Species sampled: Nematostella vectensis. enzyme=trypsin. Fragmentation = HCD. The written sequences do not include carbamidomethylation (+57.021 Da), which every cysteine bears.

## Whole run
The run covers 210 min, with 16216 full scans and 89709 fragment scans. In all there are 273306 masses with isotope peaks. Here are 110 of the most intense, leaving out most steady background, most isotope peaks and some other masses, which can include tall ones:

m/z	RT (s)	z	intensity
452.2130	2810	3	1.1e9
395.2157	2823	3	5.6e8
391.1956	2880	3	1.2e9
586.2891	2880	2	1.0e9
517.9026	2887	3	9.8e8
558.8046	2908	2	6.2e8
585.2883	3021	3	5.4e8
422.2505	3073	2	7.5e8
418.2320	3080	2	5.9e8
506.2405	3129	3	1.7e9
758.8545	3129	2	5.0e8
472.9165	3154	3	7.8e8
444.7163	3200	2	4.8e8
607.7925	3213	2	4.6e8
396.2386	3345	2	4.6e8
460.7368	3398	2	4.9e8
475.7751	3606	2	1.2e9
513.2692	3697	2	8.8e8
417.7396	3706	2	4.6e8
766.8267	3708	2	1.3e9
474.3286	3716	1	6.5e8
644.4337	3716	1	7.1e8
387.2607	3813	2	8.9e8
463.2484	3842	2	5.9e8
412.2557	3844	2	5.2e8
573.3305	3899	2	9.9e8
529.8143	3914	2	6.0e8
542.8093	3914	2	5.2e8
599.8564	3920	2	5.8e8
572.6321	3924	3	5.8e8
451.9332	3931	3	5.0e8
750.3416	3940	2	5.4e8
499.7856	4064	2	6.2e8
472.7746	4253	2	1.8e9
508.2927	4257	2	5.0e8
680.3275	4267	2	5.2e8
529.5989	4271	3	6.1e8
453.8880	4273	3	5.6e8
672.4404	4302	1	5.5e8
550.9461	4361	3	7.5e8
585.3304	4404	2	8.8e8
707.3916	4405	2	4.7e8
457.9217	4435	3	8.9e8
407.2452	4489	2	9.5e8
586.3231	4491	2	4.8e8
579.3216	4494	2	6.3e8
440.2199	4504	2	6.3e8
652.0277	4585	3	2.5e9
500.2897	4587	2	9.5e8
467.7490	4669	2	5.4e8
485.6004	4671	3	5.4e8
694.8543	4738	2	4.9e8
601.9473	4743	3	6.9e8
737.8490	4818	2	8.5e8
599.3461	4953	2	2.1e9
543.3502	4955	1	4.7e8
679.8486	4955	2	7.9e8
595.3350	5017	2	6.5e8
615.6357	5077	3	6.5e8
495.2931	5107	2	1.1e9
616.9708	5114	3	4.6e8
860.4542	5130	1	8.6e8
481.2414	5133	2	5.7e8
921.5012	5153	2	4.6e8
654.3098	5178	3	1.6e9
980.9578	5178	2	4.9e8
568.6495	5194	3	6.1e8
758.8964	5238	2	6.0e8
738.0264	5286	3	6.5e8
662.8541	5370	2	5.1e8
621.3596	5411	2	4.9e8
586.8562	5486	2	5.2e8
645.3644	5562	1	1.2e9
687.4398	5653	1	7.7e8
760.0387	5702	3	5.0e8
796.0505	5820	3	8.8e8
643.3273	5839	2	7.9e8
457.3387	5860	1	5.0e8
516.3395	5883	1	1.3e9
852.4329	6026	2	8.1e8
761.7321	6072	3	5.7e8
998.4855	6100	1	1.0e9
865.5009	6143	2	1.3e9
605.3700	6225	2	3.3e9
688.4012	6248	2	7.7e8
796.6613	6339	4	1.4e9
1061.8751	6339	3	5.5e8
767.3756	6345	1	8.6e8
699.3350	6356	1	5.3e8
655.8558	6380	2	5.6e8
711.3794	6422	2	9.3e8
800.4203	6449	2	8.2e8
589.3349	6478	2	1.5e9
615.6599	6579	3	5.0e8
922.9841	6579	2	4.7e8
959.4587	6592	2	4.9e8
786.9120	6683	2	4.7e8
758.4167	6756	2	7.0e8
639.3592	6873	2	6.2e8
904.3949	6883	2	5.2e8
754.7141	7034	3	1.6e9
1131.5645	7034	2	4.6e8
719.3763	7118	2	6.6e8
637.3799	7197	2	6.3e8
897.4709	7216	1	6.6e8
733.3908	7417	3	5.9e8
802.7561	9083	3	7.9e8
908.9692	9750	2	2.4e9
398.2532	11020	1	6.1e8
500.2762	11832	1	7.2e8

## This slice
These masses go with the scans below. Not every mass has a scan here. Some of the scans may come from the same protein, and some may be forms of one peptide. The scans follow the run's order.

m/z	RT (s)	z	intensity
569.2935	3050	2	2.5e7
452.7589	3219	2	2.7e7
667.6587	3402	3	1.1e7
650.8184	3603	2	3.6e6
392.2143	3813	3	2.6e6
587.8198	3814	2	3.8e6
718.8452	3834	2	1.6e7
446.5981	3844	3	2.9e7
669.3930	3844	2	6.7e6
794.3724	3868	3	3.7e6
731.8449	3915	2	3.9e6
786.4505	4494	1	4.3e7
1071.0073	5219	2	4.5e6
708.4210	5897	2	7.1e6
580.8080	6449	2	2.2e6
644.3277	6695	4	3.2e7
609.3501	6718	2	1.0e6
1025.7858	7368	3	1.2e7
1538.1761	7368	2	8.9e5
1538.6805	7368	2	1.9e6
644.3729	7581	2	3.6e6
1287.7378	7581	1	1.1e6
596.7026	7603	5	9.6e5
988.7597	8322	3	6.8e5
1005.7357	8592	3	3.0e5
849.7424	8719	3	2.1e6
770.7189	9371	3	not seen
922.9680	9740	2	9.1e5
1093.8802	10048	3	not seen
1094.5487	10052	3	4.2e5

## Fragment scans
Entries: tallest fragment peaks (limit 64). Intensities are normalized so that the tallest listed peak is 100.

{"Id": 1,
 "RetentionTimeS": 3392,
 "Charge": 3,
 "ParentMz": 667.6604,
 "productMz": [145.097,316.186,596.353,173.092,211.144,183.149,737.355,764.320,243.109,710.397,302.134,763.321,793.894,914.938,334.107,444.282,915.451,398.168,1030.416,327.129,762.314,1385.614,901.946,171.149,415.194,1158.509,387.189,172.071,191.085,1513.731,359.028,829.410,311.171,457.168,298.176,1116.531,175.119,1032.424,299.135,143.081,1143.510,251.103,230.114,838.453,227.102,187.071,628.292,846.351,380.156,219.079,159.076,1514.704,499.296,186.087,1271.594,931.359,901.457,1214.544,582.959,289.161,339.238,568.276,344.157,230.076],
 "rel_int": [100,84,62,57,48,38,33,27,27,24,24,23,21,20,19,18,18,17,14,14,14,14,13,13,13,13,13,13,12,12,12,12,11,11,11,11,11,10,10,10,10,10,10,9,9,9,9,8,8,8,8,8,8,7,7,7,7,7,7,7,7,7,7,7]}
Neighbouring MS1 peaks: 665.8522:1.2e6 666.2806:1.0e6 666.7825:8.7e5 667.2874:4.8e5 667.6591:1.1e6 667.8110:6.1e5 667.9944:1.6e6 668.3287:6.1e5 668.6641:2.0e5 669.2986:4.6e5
Annotated peaks: 145.097 a2; 173.092 b2; 230.114 b3; 243.109 internal AGN; 298.176 y3-H2O; 316.186 y3; 327.129 b4-NH3; 339.238 internal KPL; 344.157 b4; 398.168 b5-NH3; 415.194 b5; 444.282 y4; 568.276 b7-NH3; 737.355 y13++; 793.894 y14++; 829.410 y15++; 901.457 y8; 914.938 y17++; 1271.594 y11-NH3
Rank 1: TAGNAIGQSHYDENVKPLS [90%]

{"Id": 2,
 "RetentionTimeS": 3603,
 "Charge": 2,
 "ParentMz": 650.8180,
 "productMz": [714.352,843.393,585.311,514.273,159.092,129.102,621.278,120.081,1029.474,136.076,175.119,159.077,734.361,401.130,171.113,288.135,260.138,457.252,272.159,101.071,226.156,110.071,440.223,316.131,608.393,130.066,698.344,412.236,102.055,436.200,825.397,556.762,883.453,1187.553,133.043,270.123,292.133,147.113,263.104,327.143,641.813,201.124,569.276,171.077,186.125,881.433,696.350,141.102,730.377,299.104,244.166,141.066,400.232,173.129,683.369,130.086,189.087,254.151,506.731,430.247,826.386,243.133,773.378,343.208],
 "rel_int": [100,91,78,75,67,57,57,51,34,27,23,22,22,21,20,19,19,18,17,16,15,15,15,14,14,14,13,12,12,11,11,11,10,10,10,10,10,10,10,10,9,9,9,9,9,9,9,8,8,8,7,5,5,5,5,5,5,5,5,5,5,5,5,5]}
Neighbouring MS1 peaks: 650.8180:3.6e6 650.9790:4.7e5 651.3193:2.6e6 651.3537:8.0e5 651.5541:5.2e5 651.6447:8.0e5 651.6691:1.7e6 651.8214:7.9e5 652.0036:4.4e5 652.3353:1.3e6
Annotated peaks: 102.055 immonium E; 141.066 internal GT-H2O; 159.077 internal GT; 159.092 immonium W; 171.113 b2; 175.119 y1; 244.166 a3; 254.151 b3-H2O; 260.138 internal TW-CO; 270.123 internal TW-H2O; 272.159 b3; 288.135 internal TW; 316.131 internal WE; 343.208 y3; 400.232 y4; 457.252 y5; 506.731 y10-NH3++; 514.273 y6; 556.762 y11-H2O++; 569.276 b5-H2O; 585.311 y7; 641.813 p-H2O++; 696.350 y8-H2O; 714.352 y8; 843.393 y9; 1029.474 y10; 1187.553 y12
Rank 1: LGTWEEAGGGPAR [99%]

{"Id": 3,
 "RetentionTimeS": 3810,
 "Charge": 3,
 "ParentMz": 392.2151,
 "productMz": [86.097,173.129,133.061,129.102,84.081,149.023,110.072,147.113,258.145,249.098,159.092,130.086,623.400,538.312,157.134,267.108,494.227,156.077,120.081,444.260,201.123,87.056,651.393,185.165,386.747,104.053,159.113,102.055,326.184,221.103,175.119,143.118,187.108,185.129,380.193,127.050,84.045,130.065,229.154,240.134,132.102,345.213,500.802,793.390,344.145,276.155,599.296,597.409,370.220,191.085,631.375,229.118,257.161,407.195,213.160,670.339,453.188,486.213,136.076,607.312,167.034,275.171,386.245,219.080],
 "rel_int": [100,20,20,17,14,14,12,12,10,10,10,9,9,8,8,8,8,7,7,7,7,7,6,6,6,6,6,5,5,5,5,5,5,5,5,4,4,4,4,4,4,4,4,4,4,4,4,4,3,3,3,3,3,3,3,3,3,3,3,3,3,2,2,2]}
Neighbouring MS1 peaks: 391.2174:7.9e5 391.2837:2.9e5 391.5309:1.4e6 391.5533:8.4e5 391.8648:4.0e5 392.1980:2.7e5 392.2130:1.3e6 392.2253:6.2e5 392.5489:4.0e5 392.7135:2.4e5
Annotated peaks: 84.045 immonium Q-NH3; 84.081 immonium K-NH3; 86.097 immonium L/I; 129.102 y1-H2O; 130.086 y1-NH3; 147.113 y1; 173.129 a2; 201.123 b2; 257.161 y2-H2O; 258.145 y2-NH3; 275.171 y2; 344.145 internal LDD; 631.375 y5
Rank 1: SLDDIIKDQK [90%]

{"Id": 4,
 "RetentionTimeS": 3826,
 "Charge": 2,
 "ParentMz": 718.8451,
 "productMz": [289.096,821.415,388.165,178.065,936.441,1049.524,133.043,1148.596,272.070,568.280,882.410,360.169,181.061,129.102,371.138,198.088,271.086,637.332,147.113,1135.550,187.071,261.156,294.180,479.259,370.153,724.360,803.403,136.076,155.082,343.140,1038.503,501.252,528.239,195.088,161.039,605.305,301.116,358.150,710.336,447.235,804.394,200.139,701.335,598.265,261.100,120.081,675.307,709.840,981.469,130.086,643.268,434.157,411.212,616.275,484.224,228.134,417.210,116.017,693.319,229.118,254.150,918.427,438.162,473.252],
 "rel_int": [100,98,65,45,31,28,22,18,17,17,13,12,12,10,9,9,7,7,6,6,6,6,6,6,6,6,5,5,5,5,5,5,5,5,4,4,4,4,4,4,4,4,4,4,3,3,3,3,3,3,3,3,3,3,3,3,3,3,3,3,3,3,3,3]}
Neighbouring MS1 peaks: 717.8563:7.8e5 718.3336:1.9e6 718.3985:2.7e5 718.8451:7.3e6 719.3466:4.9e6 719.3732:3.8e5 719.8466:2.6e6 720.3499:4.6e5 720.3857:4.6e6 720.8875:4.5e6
Annotated peaks: 120.081 immonium F; 129.102 y1-H2O; 130.086 y1-NH3; 133.043 a1; 147.113 y1; 200.139 internal QV-CO; 228.134 internal QV; 229.118 internal ID; 261.100 a2; 271.086 b2-H2O; 272.070 b2-NH3; 289.096 b2; 294.180 y2; 360.169 a3; 370.153 b3-H2O; 371.138 b3-NH3; 388.165 b3; 411.212 y8++; 473.252 a4; 479.259 y4; 484.224 b4-NH3; 501.252 b4; 528.239 internal PSGTGQ; 598.265 b5-H2O; 616.275 b5; 637.332 y6; 709.840 p-H2O++; 710.336 p-NH3++; 724.360 y7; 803.403 y8-H2O; 804.394 y8-NH3; 821.415 y8; 918.427 y9-H2O; 936.441 y9; 1049.524 y10; 1148.596 y11
Rank 1: CQVIDPSGTGQFK [99%]

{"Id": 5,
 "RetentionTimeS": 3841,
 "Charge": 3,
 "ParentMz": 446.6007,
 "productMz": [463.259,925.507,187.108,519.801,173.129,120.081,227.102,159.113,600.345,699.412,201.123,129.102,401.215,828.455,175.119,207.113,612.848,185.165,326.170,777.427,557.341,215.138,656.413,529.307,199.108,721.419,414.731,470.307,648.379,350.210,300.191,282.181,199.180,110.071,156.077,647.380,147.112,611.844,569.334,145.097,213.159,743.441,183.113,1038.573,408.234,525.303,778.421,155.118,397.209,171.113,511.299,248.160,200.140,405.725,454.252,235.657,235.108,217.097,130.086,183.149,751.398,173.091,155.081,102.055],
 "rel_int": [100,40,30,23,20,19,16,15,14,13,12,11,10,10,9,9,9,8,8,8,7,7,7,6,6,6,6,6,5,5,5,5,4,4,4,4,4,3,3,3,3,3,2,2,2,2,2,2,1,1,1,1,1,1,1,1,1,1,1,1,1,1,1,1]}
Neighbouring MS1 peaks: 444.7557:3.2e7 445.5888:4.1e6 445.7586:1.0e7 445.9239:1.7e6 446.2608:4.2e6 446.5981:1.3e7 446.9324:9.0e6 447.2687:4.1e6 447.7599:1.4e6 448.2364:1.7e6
Annotated peaks: 102.055 immonium E; 159.113 internal SV-CO; 171.113 internal VA; 173.129 a2; 175.119 y1; 183.113 b2-H2O; 185.165 internal VL-CO; 187.108 internal SV; 199.108 internal PE-CO; 200.140 internal AK; 201.123 b2; 213.159 internal VL; 227.102 internal PE; 282.181 b3-H2O; 300.191 b3; 326.170 internal PEV; 350.210 y6++; 397.209 internal PEVA; 401.215 y3; 405.725 y7-H2O++; 414.731 y7++; 454.252 y8-H2O++; 463.259 y8++; 511.299 y4-H2O; 519.801 y9++; 525.303 internal PEVAK; 529.307 y4; 569.334 y10++; 600.345 y5; 612.848 y11++; 699.412 y6; 828.455 y7; 925.507 y8
Rank 1: ISVLPEVAKPER [90%]

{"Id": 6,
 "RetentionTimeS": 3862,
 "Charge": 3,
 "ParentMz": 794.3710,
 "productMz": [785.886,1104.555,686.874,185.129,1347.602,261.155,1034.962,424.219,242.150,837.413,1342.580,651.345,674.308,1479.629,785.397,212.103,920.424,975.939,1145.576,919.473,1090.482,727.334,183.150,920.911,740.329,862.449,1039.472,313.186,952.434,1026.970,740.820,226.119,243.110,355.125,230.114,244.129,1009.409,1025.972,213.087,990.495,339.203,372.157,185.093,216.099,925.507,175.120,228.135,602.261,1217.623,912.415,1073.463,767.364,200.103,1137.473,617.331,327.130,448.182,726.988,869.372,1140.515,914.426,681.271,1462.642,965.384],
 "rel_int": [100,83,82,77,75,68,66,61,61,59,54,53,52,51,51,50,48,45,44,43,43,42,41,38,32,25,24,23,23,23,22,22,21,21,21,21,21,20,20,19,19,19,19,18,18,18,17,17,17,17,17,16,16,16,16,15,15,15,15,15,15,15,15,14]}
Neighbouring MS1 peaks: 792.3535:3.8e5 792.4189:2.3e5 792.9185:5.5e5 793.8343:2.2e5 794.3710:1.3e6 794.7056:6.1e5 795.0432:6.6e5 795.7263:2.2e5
Annotated peaks: 185.129 b2; 244.129 y2-NH3; 261.155 y2; 313.186 b3; 424.219 y3; 651.345 y5; 740.329 y13++; 785.397 b7-H2O; 837.413 y7; 920.424 y16++; 952.434 y8; 975.939 y17-NH3++; 1025.972 y18-H2O++; 1034.962 y18++; 1039.472 y9; 1090.482 y19-NH3++; 1140.515 y10; 1342.580 y12; 1479.629 y13
Rank 1: LAQTQNFVHSDTSDGENLYNK [99%]

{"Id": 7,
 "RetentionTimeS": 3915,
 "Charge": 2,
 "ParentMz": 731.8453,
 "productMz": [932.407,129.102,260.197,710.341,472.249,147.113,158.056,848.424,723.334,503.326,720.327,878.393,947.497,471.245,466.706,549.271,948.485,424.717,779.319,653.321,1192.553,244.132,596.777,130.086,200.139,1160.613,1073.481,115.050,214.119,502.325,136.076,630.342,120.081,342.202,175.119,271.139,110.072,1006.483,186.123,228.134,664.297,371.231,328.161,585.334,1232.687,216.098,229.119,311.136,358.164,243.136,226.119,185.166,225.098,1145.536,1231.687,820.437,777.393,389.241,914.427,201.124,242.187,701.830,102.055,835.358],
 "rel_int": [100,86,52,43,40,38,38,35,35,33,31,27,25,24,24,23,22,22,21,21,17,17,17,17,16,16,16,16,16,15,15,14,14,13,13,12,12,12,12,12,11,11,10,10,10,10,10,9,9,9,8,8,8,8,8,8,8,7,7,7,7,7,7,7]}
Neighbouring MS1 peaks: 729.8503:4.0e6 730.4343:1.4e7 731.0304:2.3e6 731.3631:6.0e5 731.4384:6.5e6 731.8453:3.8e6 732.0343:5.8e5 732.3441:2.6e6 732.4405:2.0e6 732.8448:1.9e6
Annotated peaks: 102.055 immonium E; 129.102 y1-H2O; 130.086 y1-NH3; 147.113 y1; 158.056 b1; 242.187 y2-H2O; 260.197 y2; 271.139 b2; 311.136 b3-NH3; 328.161 b3; 371.231 y3-H2O; 389.241 y3; 549.271 y4; 596.777 y10++; 653.321 y11++; 664.297 y5; 723.334 p-NH3++; 779.319 y6; 878.393 y7; 914.427 b8; 1006.483 y8; 1192.553 y10
Rank 1: [+43.0058]-NLGEKVDDCELK [90%]

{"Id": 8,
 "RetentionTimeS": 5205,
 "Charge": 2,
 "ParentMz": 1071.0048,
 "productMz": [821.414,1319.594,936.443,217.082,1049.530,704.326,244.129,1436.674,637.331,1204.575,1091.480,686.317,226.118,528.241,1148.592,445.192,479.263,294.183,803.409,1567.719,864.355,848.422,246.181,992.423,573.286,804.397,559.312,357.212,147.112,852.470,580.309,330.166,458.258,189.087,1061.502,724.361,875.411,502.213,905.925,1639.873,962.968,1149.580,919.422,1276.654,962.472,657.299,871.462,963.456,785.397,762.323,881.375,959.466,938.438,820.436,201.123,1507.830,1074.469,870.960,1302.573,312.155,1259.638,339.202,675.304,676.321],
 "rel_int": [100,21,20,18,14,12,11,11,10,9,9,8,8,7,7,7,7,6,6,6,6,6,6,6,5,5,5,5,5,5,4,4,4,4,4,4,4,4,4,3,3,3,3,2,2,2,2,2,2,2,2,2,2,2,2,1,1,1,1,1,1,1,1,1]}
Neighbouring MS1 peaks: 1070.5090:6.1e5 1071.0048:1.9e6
Annotated peaks: 147.112 y1; 189.087 a2; 217.082 b2; 244.129 internal DK; 294.183 y2; 312.155 b3-H2O; 330.166 b3; 357.212 internal IDK; 445.192 b4; 479.263 y4; 528.241 internal PSGTGQ; 573.286 b5; 580.309 y5; 637.331 y6; 686.317 b6-H2O; 704.326 b6; 724.361 y7; 803.409 y8-H2O; 804.397 y8-NH3; 821.414 y8; 848.422 y15++; 864.355 b7; 905.925 y16++; 919.422 y9-NH3; 936.443 y9; 962.472 y17++; 962.968 y17++ M+1; 992.423 b8; 1049.530 y10; 1061.502 p-H2O++; 1074.469 b9-NH3; 1091.480 b9; 1148.592 y11; 1204.575 b10; 1259.638 y12-NH3; 1276.654 y12; 1302.573 b11-NH3; 1319.594 b11; 1436.674 y13; 1567.719 y14
Rank 1: SEIDKMCQVIDPSGTGQFK via the M+1 peak [99%]

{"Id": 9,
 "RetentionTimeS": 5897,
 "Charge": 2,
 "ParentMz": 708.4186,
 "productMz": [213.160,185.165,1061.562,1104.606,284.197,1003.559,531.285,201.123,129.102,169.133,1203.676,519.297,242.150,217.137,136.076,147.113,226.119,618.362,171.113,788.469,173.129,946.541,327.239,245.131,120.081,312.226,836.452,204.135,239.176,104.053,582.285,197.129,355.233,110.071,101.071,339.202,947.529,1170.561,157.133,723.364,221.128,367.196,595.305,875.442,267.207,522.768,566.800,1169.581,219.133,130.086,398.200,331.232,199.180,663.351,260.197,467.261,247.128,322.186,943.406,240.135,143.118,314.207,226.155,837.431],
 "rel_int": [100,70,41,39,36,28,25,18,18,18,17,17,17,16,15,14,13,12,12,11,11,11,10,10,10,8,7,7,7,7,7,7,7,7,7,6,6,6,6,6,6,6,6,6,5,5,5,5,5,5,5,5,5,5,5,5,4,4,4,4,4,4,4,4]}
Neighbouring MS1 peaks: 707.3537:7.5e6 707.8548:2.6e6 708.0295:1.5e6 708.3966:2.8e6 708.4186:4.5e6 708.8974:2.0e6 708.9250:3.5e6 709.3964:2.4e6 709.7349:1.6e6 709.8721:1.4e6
Annotated peaks: 104.053 immonium M; 129.102 y1-H2O; 130.086 y1-NH3; 143.118 internal GL-CO; 147.113 y1; 171.113 internal GL; 173.129 internal VT-CO; 185.165 a2; 201.123 internal VT; 213.160 b2; 260.197 y2; 312.226 b3; 314.207 y3-NH3; 331.232 y3; 519.297 y5; 618.362 y6; 788.469 y8; 946.541 y10; 1003.559 y11; 1104.606 y12; 1203.676 y13
Rank 1: VLVTGGTGLVGMALK [99%]

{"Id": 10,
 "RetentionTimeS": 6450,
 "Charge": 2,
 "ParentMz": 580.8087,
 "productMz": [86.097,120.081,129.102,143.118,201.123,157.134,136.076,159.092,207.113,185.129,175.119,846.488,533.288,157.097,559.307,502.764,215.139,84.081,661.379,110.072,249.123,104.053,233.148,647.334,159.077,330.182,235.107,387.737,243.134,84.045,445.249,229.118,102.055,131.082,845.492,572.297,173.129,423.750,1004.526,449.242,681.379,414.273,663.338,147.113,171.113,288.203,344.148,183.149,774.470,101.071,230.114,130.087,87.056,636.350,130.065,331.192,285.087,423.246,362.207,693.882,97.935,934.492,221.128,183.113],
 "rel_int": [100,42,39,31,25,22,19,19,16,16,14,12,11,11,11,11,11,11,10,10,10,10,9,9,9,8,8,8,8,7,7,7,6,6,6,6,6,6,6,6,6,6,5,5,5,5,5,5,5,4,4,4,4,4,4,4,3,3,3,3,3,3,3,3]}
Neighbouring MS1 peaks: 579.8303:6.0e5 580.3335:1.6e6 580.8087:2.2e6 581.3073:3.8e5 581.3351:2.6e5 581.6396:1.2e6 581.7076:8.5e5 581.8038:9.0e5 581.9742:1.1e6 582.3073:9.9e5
Annotated peaks: 84.081 immonium K-NH3; 86.097 immonium L/I; 87.056 immonium N; 104.053 immonium M; 129.102 a1; 157.097 b1; 175.119 y1; 288.203 y2; 331.192 y5++; 344.148 internal DDL; 387.737 y6++; 445.249 y7++; 502.764 y8++; 533.288 y4; 572.297 p-NH3++; 661.379 y5; 774.470 y6; 1004.526 y8
Rank 1: [+43.0058]-IDDLKNMLR [85%]; else anything else [15%]

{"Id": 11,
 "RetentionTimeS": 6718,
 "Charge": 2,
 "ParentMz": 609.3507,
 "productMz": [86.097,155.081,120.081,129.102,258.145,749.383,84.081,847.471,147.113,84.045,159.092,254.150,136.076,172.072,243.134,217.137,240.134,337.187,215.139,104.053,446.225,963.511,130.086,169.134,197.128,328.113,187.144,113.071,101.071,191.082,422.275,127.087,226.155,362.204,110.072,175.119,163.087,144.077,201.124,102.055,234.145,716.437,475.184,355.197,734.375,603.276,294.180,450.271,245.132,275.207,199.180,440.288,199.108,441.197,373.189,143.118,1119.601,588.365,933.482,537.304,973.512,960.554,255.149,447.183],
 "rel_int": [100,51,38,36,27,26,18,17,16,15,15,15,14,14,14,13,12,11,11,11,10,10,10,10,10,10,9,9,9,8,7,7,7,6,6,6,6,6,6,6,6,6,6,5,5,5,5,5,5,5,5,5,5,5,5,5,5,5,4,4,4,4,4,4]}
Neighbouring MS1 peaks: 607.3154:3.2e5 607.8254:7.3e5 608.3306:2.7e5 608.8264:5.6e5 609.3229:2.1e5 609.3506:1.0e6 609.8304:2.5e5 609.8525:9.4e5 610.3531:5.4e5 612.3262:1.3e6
Annotated peaks: 84.045 immonium Q-NH3; 84.081 immonium K-NH3; 86.097 immonium L/I; 101.071 immonium Q; 104.053 immonium M; 129.102 y1-H2O; 130.086 y1-NH3; 147.113 y1; 234.145 y2; 240.134 b3-H2O; 258.145 b3; 362.204 y4; 373.189 internal IMQ; 588.365 y6; 716.437 y7; 847.471 y8; 960.554 y9
Rank 1: SGLIMQLLAGSK [99%]

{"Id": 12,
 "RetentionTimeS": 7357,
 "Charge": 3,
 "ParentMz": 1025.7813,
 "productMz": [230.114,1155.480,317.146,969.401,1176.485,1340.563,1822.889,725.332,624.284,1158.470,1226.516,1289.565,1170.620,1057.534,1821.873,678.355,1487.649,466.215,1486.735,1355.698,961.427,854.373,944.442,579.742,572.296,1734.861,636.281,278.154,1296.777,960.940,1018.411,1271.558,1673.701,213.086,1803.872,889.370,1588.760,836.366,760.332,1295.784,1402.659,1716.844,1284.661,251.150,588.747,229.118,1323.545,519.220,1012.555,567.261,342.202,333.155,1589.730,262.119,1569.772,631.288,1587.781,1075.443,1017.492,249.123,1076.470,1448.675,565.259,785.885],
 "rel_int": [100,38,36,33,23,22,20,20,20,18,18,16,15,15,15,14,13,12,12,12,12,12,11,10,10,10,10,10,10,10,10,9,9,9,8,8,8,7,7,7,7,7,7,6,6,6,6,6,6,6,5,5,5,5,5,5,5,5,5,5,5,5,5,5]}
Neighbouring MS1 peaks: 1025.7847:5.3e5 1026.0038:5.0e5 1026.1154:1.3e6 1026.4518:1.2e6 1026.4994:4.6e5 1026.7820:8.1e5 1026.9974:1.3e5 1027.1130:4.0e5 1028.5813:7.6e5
Annotated peaks: 229.118 internal ID; 262.119 internal FN; 278.154 y2; 317.146 internal TGTG; 333.155 internal AFN; 342.202 internal IID; 466.215 y4; 567.261 y5; 579.742 b10-H2O++; 588.747 b10++; 624.284 y6; 631.288 b5; 636.281 b11-H2O++; 725.332 y7; 760.332 b6; 836.366 y8-H2O; 854.373 y8; 889.370 b7; 960.940 b17++; 969.401 y9; 1018.411 b8; 1075.443 b9; 1155.480 y10; 1158.470 b10-H2O; 1176.485 b10; 1226.516 y11; 1271.558 b11-H2O; 1289.565 b11; 1323.545 y12-NH3; 1340.563 y12; 1402.659 b12; 1487.649 y13; 1673.701 y15
Rank 1: KMNQEEEEGTIIDAFNAWDETGTGMMK [99%]

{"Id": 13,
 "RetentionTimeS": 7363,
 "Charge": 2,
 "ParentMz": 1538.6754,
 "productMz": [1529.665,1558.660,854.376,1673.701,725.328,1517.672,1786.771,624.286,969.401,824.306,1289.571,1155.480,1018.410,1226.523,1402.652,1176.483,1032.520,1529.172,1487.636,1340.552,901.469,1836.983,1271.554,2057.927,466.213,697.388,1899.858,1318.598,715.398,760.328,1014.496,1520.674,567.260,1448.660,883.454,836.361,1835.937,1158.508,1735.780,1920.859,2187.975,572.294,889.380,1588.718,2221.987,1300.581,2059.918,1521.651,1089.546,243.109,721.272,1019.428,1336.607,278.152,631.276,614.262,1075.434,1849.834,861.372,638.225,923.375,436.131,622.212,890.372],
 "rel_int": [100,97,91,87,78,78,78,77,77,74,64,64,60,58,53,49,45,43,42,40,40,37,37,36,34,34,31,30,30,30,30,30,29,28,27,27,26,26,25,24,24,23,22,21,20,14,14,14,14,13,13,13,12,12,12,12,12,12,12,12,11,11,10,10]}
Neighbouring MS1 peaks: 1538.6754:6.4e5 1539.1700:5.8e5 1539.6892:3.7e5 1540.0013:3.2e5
Annotated peaks: 243.109 internal NQ; 278.152 y2; 466.213 y4; 567.260 y5; 614.262 b5-NH3; 624.286 y6; 631.276 b5; 725.328 y7; 760.328 b6; 836.361 y8-H2O; 854.376 y8; 861.372 a7; 889.380 b7; 969.401 y9; 1018.410 b8; 1075.434 b9; 1155.480 y10; 1158.508 y21++; 1176.483 b10; 1226.523 y11; 1271.554 b11-H2O; 1289.571 b11; 1340.552 y12; 1402.652 b12; 1487.636 y13; 1517.672 b13; 1529.172 p-H2O++; 1529.665 p-NH3++; 1558.660 y14; 1588.718 b14; 1673.701 y15; 1735.780 b15; 1786.771 y16; 1849.834 b16; 1899.858 y17; 1920.859 b17; 2057.927 y19; 2221.987 b19
Rank 1: KMNQEEEEGTIIDAFNAWDETGTGMMK via the M+1 peak [99%]

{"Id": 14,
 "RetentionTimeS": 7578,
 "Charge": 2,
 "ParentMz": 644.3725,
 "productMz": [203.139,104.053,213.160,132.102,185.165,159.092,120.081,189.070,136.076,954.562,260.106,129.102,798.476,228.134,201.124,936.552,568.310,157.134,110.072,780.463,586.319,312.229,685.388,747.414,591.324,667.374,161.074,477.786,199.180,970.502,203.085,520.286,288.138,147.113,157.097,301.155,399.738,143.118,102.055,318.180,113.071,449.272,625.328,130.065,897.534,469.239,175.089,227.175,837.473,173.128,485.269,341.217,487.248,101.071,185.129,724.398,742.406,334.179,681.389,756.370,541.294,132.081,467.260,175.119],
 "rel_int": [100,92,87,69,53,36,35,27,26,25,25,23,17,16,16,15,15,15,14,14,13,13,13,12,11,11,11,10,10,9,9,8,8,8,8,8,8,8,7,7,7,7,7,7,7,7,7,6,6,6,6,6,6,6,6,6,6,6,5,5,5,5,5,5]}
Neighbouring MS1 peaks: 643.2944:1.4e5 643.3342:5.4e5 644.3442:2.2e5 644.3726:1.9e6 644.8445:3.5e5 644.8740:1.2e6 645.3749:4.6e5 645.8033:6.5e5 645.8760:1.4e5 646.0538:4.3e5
Relative to scan 9, the neutral mass is about 128.09 Da lighter. The peaks in common include scan 9's b2 and b3. Shifted by that mass: that scan's y2 to 132.102 (y1 here), y3 to 203.139 (y2 here).
Annotated peaks: 104.053 immonium M; 129.102 internal VG-CO; 132.102 y1; 157.097 internal VG; 161.074 internal GM-CO; 173.128 internal VT-CO; 175.089 internal MA-CO; 185.129 y2-H2O; 185.165 a2; 189.070 internal GM; 201.124 internal VT; 203.085 internal MA; 203.139 y2; 213.160 b2; 260.106 internal GMA; 288.138 internal VGM; 312.229 b3; 334.179 y3; 667.374 b8-H2O; 685.388 b8; 780.463 b9-H2O; 798.476 b9; 897.534 b10; 936.552 b11-H2O; 954.562 b11
Rank 1: VLVTGGTGLVGMAL [99%]

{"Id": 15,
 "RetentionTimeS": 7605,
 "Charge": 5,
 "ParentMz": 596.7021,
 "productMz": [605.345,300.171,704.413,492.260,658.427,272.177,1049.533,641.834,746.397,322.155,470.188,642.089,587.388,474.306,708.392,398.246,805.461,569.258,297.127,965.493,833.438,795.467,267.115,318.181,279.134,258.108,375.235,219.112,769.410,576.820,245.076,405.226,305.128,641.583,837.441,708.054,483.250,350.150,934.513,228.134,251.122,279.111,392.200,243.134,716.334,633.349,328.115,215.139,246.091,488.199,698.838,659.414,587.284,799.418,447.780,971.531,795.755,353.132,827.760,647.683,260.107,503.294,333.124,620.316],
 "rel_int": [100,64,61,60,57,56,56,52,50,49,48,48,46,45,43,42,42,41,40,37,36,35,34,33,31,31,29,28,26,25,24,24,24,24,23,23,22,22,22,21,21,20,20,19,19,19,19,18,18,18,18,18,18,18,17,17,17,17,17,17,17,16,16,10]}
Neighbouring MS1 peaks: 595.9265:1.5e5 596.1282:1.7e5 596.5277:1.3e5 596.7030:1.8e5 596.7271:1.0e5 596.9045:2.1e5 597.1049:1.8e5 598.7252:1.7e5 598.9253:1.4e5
Annotated peaks: 322.155 a2; 350.150 b2; 375.235 y3; 398.246 y7++; 447.780 y8++; 474.306 y4; 488.199 internal DDEK; 503.294 y9-H2O++; 576.820 y10++; 587.388 y5; 658.427 y6; 708.054 y18+++; 708.392 y18+++ M+1; 746.397 y19+++; 833.438 y21+++
Rank 1: WYMNFDDDEKQKLIEEVHALVTVR via the M+1 peak [85%]; else anything else [15%]

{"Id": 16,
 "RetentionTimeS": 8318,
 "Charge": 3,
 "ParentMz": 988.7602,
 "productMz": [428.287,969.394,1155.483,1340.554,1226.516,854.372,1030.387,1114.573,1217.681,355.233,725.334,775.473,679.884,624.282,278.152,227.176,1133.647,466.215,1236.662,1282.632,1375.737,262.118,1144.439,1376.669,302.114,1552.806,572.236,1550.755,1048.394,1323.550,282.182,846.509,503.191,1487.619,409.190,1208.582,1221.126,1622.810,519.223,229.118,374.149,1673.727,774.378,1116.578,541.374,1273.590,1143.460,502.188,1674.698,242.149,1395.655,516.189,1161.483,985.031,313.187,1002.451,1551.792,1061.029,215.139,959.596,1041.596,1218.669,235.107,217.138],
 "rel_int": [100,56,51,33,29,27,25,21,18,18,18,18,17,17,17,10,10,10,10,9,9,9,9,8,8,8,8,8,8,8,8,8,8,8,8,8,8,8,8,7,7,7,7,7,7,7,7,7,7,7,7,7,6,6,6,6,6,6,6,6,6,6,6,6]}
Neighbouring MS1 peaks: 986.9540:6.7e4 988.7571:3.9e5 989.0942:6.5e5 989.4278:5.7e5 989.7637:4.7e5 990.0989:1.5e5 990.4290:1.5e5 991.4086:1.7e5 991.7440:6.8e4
Annotated peaks: 278.152 y2; 409.190 y3; 466.215 y4; 502.188 internal AWDE; 503.191 internal AWDE M+1; 516.189 internal QEEE; 624.282 y6; 725.334 y7; 854.372 y8; 969.394 y9; 1155.483 y10; 1226.516 y11; 1323.550 y12-NH3; 1340.554 y12; 1487.619 y13; 1673.727 b15-CH4SO
Rank 1: M[+15.9949]NQEEEEGTIIDAFNAWDETGTGMMK via the M+1 peak [85%]; else anything else [15%]

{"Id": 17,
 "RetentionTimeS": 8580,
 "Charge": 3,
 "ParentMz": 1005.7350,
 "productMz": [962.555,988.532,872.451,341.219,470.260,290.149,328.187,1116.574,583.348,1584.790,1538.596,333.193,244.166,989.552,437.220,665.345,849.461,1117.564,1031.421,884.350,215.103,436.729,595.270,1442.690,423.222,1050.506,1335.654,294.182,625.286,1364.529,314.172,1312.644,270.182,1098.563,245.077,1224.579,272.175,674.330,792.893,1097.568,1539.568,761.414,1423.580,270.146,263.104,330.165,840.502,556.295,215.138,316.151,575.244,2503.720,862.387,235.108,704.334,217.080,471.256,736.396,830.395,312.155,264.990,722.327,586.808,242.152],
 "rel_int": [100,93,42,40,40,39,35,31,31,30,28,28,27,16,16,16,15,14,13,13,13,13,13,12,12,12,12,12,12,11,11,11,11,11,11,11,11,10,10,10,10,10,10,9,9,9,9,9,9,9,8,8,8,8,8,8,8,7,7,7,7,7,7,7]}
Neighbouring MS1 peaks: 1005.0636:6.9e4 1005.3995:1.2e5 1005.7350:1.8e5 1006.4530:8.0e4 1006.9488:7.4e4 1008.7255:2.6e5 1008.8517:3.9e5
Annotated peaks: 333.193 y2; 575.244 b5; 595.270 y4; 674.330 b6; 884.350 y6; 1031.421 y7
Rank 1: QMVSEVDEDGSGEIDFDEFCEMMWK via the M+2 peak [90%]

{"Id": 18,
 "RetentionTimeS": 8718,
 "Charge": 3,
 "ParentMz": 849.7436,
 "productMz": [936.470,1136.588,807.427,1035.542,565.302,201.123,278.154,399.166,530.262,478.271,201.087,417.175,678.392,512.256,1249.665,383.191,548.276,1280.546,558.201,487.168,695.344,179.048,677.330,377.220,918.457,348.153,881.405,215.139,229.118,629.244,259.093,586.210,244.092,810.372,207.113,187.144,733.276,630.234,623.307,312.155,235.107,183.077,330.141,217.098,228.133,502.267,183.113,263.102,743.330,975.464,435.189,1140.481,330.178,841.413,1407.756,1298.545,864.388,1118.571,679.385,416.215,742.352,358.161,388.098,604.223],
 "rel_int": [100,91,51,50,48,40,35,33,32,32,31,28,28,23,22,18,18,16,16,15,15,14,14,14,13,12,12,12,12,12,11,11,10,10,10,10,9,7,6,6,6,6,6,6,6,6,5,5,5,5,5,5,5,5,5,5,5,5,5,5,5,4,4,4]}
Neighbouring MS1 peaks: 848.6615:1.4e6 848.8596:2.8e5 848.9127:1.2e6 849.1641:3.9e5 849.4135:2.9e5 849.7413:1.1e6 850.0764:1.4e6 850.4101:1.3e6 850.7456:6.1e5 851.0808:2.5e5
Annotated peaks: 183.077 b2-H2O; 183.113 internal SL-H2O; 187.144 internal TI-CO; 201.087 b2; 201.123 internal SL; 207.113 internal FS-CO; 215.139 internal TI; 217.098 internal FS-H2O; 229.118 internal VE; 235.107 internal FS; 244.092 internal ADG; 259.093 internal EE; 263.102 internal FD; 278.154 y2; 330.141 b3-H2O; 348.153 b3; 358.161 internal VEE; 377.220 y3; 417.175 b4-H2O; 435.189 b4; 478.271 y4; 530.262 b5-H2O; 548.276 b5; 565.302 y5; 677.330 b6-H2O; 678.392 y6; 695.344 b6; 807.427 y7; 810.372 b7; 881.405 b8; 918.457 y8-H2O; 936.470 y8; 1035.542 y9; 1118.571 y10-H2O; 1136.588 y10; 1140.481 b11; 1249.665 y11; 1280.546 b13-H2O; 1298.545 b13; 1407.756 y13
Rank 1: EAFSLFDADGSGTITVEELSTVMK [99%]

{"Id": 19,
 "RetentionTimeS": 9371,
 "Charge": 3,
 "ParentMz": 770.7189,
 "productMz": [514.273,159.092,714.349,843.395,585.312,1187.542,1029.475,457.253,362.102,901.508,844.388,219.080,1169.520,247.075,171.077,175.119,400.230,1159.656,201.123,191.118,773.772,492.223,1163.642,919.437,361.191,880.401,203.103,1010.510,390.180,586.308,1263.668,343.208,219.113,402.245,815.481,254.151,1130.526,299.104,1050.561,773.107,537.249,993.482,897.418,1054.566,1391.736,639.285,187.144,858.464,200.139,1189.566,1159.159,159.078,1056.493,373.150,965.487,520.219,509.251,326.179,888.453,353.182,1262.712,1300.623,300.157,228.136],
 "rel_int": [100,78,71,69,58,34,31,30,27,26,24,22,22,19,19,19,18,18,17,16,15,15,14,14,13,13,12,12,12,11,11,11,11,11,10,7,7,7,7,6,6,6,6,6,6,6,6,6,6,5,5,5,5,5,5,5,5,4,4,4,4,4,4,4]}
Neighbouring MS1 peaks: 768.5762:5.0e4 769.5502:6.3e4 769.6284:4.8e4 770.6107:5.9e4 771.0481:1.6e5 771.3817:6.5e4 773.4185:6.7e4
Against scan 2, the neutral mass is about 1009.51 Da heavier. The peaks in common include scan 2's y4, y5, y6, y7, y8, y9, y10 and y12.
Annotated peaks: 159.078 internal GT; 159.092 immonium W; 175.119 y1; 191.118 a2; 200.139 internal NL-CO; 219.113 b2; 228.136 internal NL; 326.179 y3-NH3; 343.208 y3; 373.150 b4-NH3; 390.180 b4; 400.230 y4; 457.253 y5; 509.251 a5; 514.273 y6; 520.219 b5-NH3; 537.249 b5; 585.312 y7; 714.349 y8; 843.395 y9; 880.401 b8-NH3; 897.418 b8; 993.482 b9-NH3; 1010.510 b9; 1029.475 y10; 1130.526 y11; 1169.520 y12-H2O; 1187.542 y12; 1300.623 y13
Rank 1: FAGNFFVNLLGTWEEAGGGPAR [99%]

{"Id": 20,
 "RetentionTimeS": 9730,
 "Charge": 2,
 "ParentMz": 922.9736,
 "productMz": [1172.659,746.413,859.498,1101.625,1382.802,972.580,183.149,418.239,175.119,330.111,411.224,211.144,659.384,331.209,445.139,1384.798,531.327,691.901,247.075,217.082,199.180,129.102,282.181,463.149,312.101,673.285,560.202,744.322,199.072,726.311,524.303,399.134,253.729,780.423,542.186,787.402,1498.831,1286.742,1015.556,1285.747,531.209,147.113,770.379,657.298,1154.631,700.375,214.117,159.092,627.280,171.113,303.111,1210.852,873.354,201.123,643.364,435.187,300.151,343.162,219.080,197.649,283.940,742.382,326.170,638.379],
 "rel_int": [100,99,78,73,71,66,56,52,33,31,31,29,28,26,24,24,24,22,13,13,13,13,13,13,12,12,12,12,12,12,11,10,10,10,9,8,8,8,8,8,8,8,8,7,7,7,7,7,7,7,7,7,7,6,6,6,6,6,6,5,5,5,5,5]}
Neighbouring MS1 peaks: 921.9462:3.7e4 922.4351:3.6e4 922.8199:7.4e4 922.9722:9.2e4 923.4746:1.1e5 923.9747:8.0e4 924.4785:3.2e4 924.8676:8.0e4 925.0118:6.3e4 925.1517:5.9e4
Annotated peaks: 175.119 y1; 183.149 internal PI-CO; 199.072 b2-H2O; 201.123 internal LS; 211.144 internal PI; 217.082 b2; 219.080 internal SM; 247.075 internal MD; 282.181 internal PIA; 326.170 internal DPI; 330.111 b3-H2O; 331.209 y3; 411.224 internal PIAE; 418.239 y4; 445.139 b4-H2O; 463.149 b4; 524.303 internal PIAEL; 531.327 y5; 542.186 b5-H2O; 560.202 b5; 659.384 y6; 673.285 b6; 691.901 y13++; 726.311 b7-H2O; 744.322 b7; 746.413 y7; 859.498 y8; 972.580 y9; 1101.625 y10; 1172.659 y11; 1285.747 y12; 1286.742 y12 M+1; 1382.802 y13
Rank 1: ESMDPIAELLSQLSGVR [99%]

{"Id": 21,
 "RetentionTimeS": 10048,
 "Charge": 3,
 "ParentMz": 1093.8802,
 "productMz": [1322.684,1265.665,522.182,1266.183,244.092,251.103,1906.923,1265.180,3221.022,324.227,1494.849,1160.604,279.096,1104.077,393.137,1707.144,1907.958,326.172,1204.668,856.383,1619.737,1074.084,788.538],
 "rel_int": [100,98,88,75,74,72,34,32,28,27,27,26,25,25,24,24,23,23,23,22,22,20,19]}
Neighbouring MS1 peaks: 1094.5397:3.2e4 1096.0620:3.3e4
Annotated peaks: 244.092 internal NE; 251.103 a2; 279.096 b2; 324.227 internal PII; 326.172 internal IDP; 393.137 b3; 522.182 b4; 1204.668 y11; 1265.180 y23++; 1322.684 y24++; 1906.923 y17
Rank 1: DYNEIDPIILSVSEEEEVSIKEVAEMVAK via the M+1 peak [90%]

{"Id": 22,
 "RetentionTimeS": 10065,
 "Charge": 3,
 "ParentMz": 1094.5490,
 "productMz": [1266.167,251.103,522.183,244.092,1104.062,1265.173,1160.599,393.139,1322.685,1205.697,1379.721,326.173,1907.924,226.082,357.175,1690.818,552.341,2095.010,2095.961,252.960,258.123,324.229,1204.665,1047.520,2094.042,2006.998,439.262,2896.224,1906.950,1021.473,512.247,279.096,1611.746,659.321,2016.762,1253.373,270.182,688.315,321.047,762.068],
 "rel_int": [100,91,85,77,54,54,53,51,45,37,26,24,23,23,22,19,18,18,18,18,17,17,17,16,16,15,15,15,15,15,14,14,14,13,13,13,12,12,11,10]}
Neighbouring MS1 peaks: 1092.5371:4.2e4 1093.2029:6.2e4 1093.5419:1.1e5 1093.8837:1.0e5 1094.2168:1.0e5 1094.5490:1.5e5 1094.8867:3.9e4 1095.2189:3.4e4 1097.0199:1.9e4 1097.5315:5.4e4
Annotated peaks: 251.103 a2; 279.096 b2; 324.229 internal PII; 326.173 internal IDP; 357.175 internal NEI; 393.139 b3; 522.183 b4; 1204.665 y11; 1265.173 y23++; 1322.685 y24++; 1906.950 y17
Rank 1: DYNEIDPIILSVSEEEEVSIKEVAEMVAK via the M+3 peak [90%]

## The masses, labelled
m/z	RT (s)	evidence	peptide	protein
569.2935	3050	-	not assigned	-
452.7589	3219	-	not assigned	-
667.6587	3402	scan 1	TAGNAIGQSHYDENVKPLS	ShKT domain-containing protein (A7T1T5)
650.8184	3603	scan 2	LGTWEEAGGGPAR	Translocon Sec61/SecY plug domain-containing protein (A7SJW4)
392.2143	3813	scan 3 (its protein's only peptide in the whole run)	SLDDIIKDQK	UAP56-interacting factor (A7SVP5) (rests on one peptide)
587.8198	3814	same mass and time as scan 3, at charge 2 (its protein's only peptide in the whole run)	SLDDIIKDQK	UAP56-interacting factor (A7SVP5) (rests on one peptide)
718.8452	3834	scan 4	CQVIDPSGTGQFK	EF-hand domain-containing protein (A7SAV1)
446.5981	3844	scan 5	ISVLPEVAKPER	Translocon Sec61/SecY plug domain-containing protein (A7SJW4)
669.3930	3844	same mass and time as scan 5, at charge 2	ISVLPEVAKPER	Translocon Sec61/SecY plug domain-containing protein (A7SJW4)
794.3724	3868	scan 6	LAQTQNFVHSDTSDGENLYNK	ShKT domain-containing protein (A7T1T5)
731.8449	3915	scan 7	[+43.0058]-NLGEKVDDCELK	EF-hand domain-containing protein (A7SAV1)
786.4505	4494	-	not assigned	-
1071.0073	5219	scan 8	SEIDKMCQVIDPSGTGQFK via the M+1 peak	EF-hand domain-containing protein (A7SAV1)
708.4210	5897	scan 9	VLVTGGTGLVGMALK	GDP-L-fucose synthase (A7SMS4)
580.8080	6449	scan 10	[+43.0058]-IDDLKNMLR	EF-hand domain-containing protein (A7SAV1)
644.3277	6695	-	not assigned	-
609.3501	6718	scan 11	SGLIMQLLAGSK	Translocon Sec61/SecY plug domain-containing protein (A7SJW4)
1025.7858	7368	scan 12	KMNQEEEEGTIIDAFNAWDETGTGMMK	EF-hand domain-containing protein (A7SAV1)
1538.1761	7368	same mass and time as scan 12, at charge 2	KMNQEEEEGTIIDAFNAWDETGTGMMK	EF-hand domain-containing protein (A7SAV1)
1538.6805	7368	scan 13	KMNQEEEEGTIIDAFNAWDETGTGMMK via the M+1 peak	EF-hand domain-containing protein (A7SAV1)
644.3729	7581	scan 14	VLVTGGTGLVGMAL	GDP-L-fucose synthase (A7SMS4)
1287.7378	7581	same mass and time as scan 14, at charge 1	VLVTGGTGLVGMAL	GDP-L-fucose synthase (A7SMS4)
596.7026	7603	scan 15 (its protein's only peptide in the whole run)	WYMNFDDDEKQKLIEEVHALVTVR via the M+1 peak	AP complex subunit sigma (A7S269) (rests on one peptide)
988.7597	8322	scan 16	M[+15.9949]NQEEEEGTIIDAFNAWDETGTGMMK via the M+1 peak	EF-hand domain-containing protein (A7SAV1)
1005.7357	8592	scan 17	QMVSEVDEDGSGEIDFDEFCEMMWK via the M+2 peak	EF-hand domain-containing protein (A7SAV1)
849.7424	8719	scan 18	EAFSLFDADGSGTITVEELSTVMK	EF-hand domain-containing protein (A7SAV1)
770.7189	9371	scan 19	FAGNFFVNLLGTWEEAGGGPAR	Translocon Sec61/SecY plug domain-containing protein (A7SJW4)
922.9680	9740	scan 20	ESMDPIAELLSQLSGVR	RING-type E3 ubiquitin transferase (A7SGR5)
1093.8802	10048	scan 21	DYNEIDPIILSVSEEEEVSIKEVAEMVAK via the M+1 peak	GDP-L-fucose synthase (A7SMS4)
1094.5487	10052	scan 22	DYNEIDPIILSVSEEEEVSIKEVAEMVAK via the M+3 peak	GDP-L-fucose synthase (A7SMS4)

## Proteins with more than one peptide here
- Scans 1 and 6: 2 peptides of ShKT domain-containing protein (NEMVEDRAFT_v1g221063, A7T1T5). These scans cover residues 122-142 and 216-234 of its 234 residues.
- Scans 2, 5, 11 and 19: 4 peptides of Translocon Sec61/SecY plug domain-containing protein (NEMVEDRAFT_v1g190623, A7SJW4). These scans cover residues 13-24, 87-98 and 312-333 of its 475 residues.
- Scans 4, 7, 8, 10, 12, 13, 16, 17 and 18: 8 peptides of EF-hand domain-containing protein (NEMVEDRAFT_v1g209417, A7SAV1). These scans cover residues 29-125 and 135-153 of its 155 residues.
- Scans 9, 14, 21 and 22: 3 peptides of GDP-L-fucose synthase (NEMVEDRAFT_v1g124032, A7SMS4). These scans cover residues 20-34 and 243-271 of its 331 residues.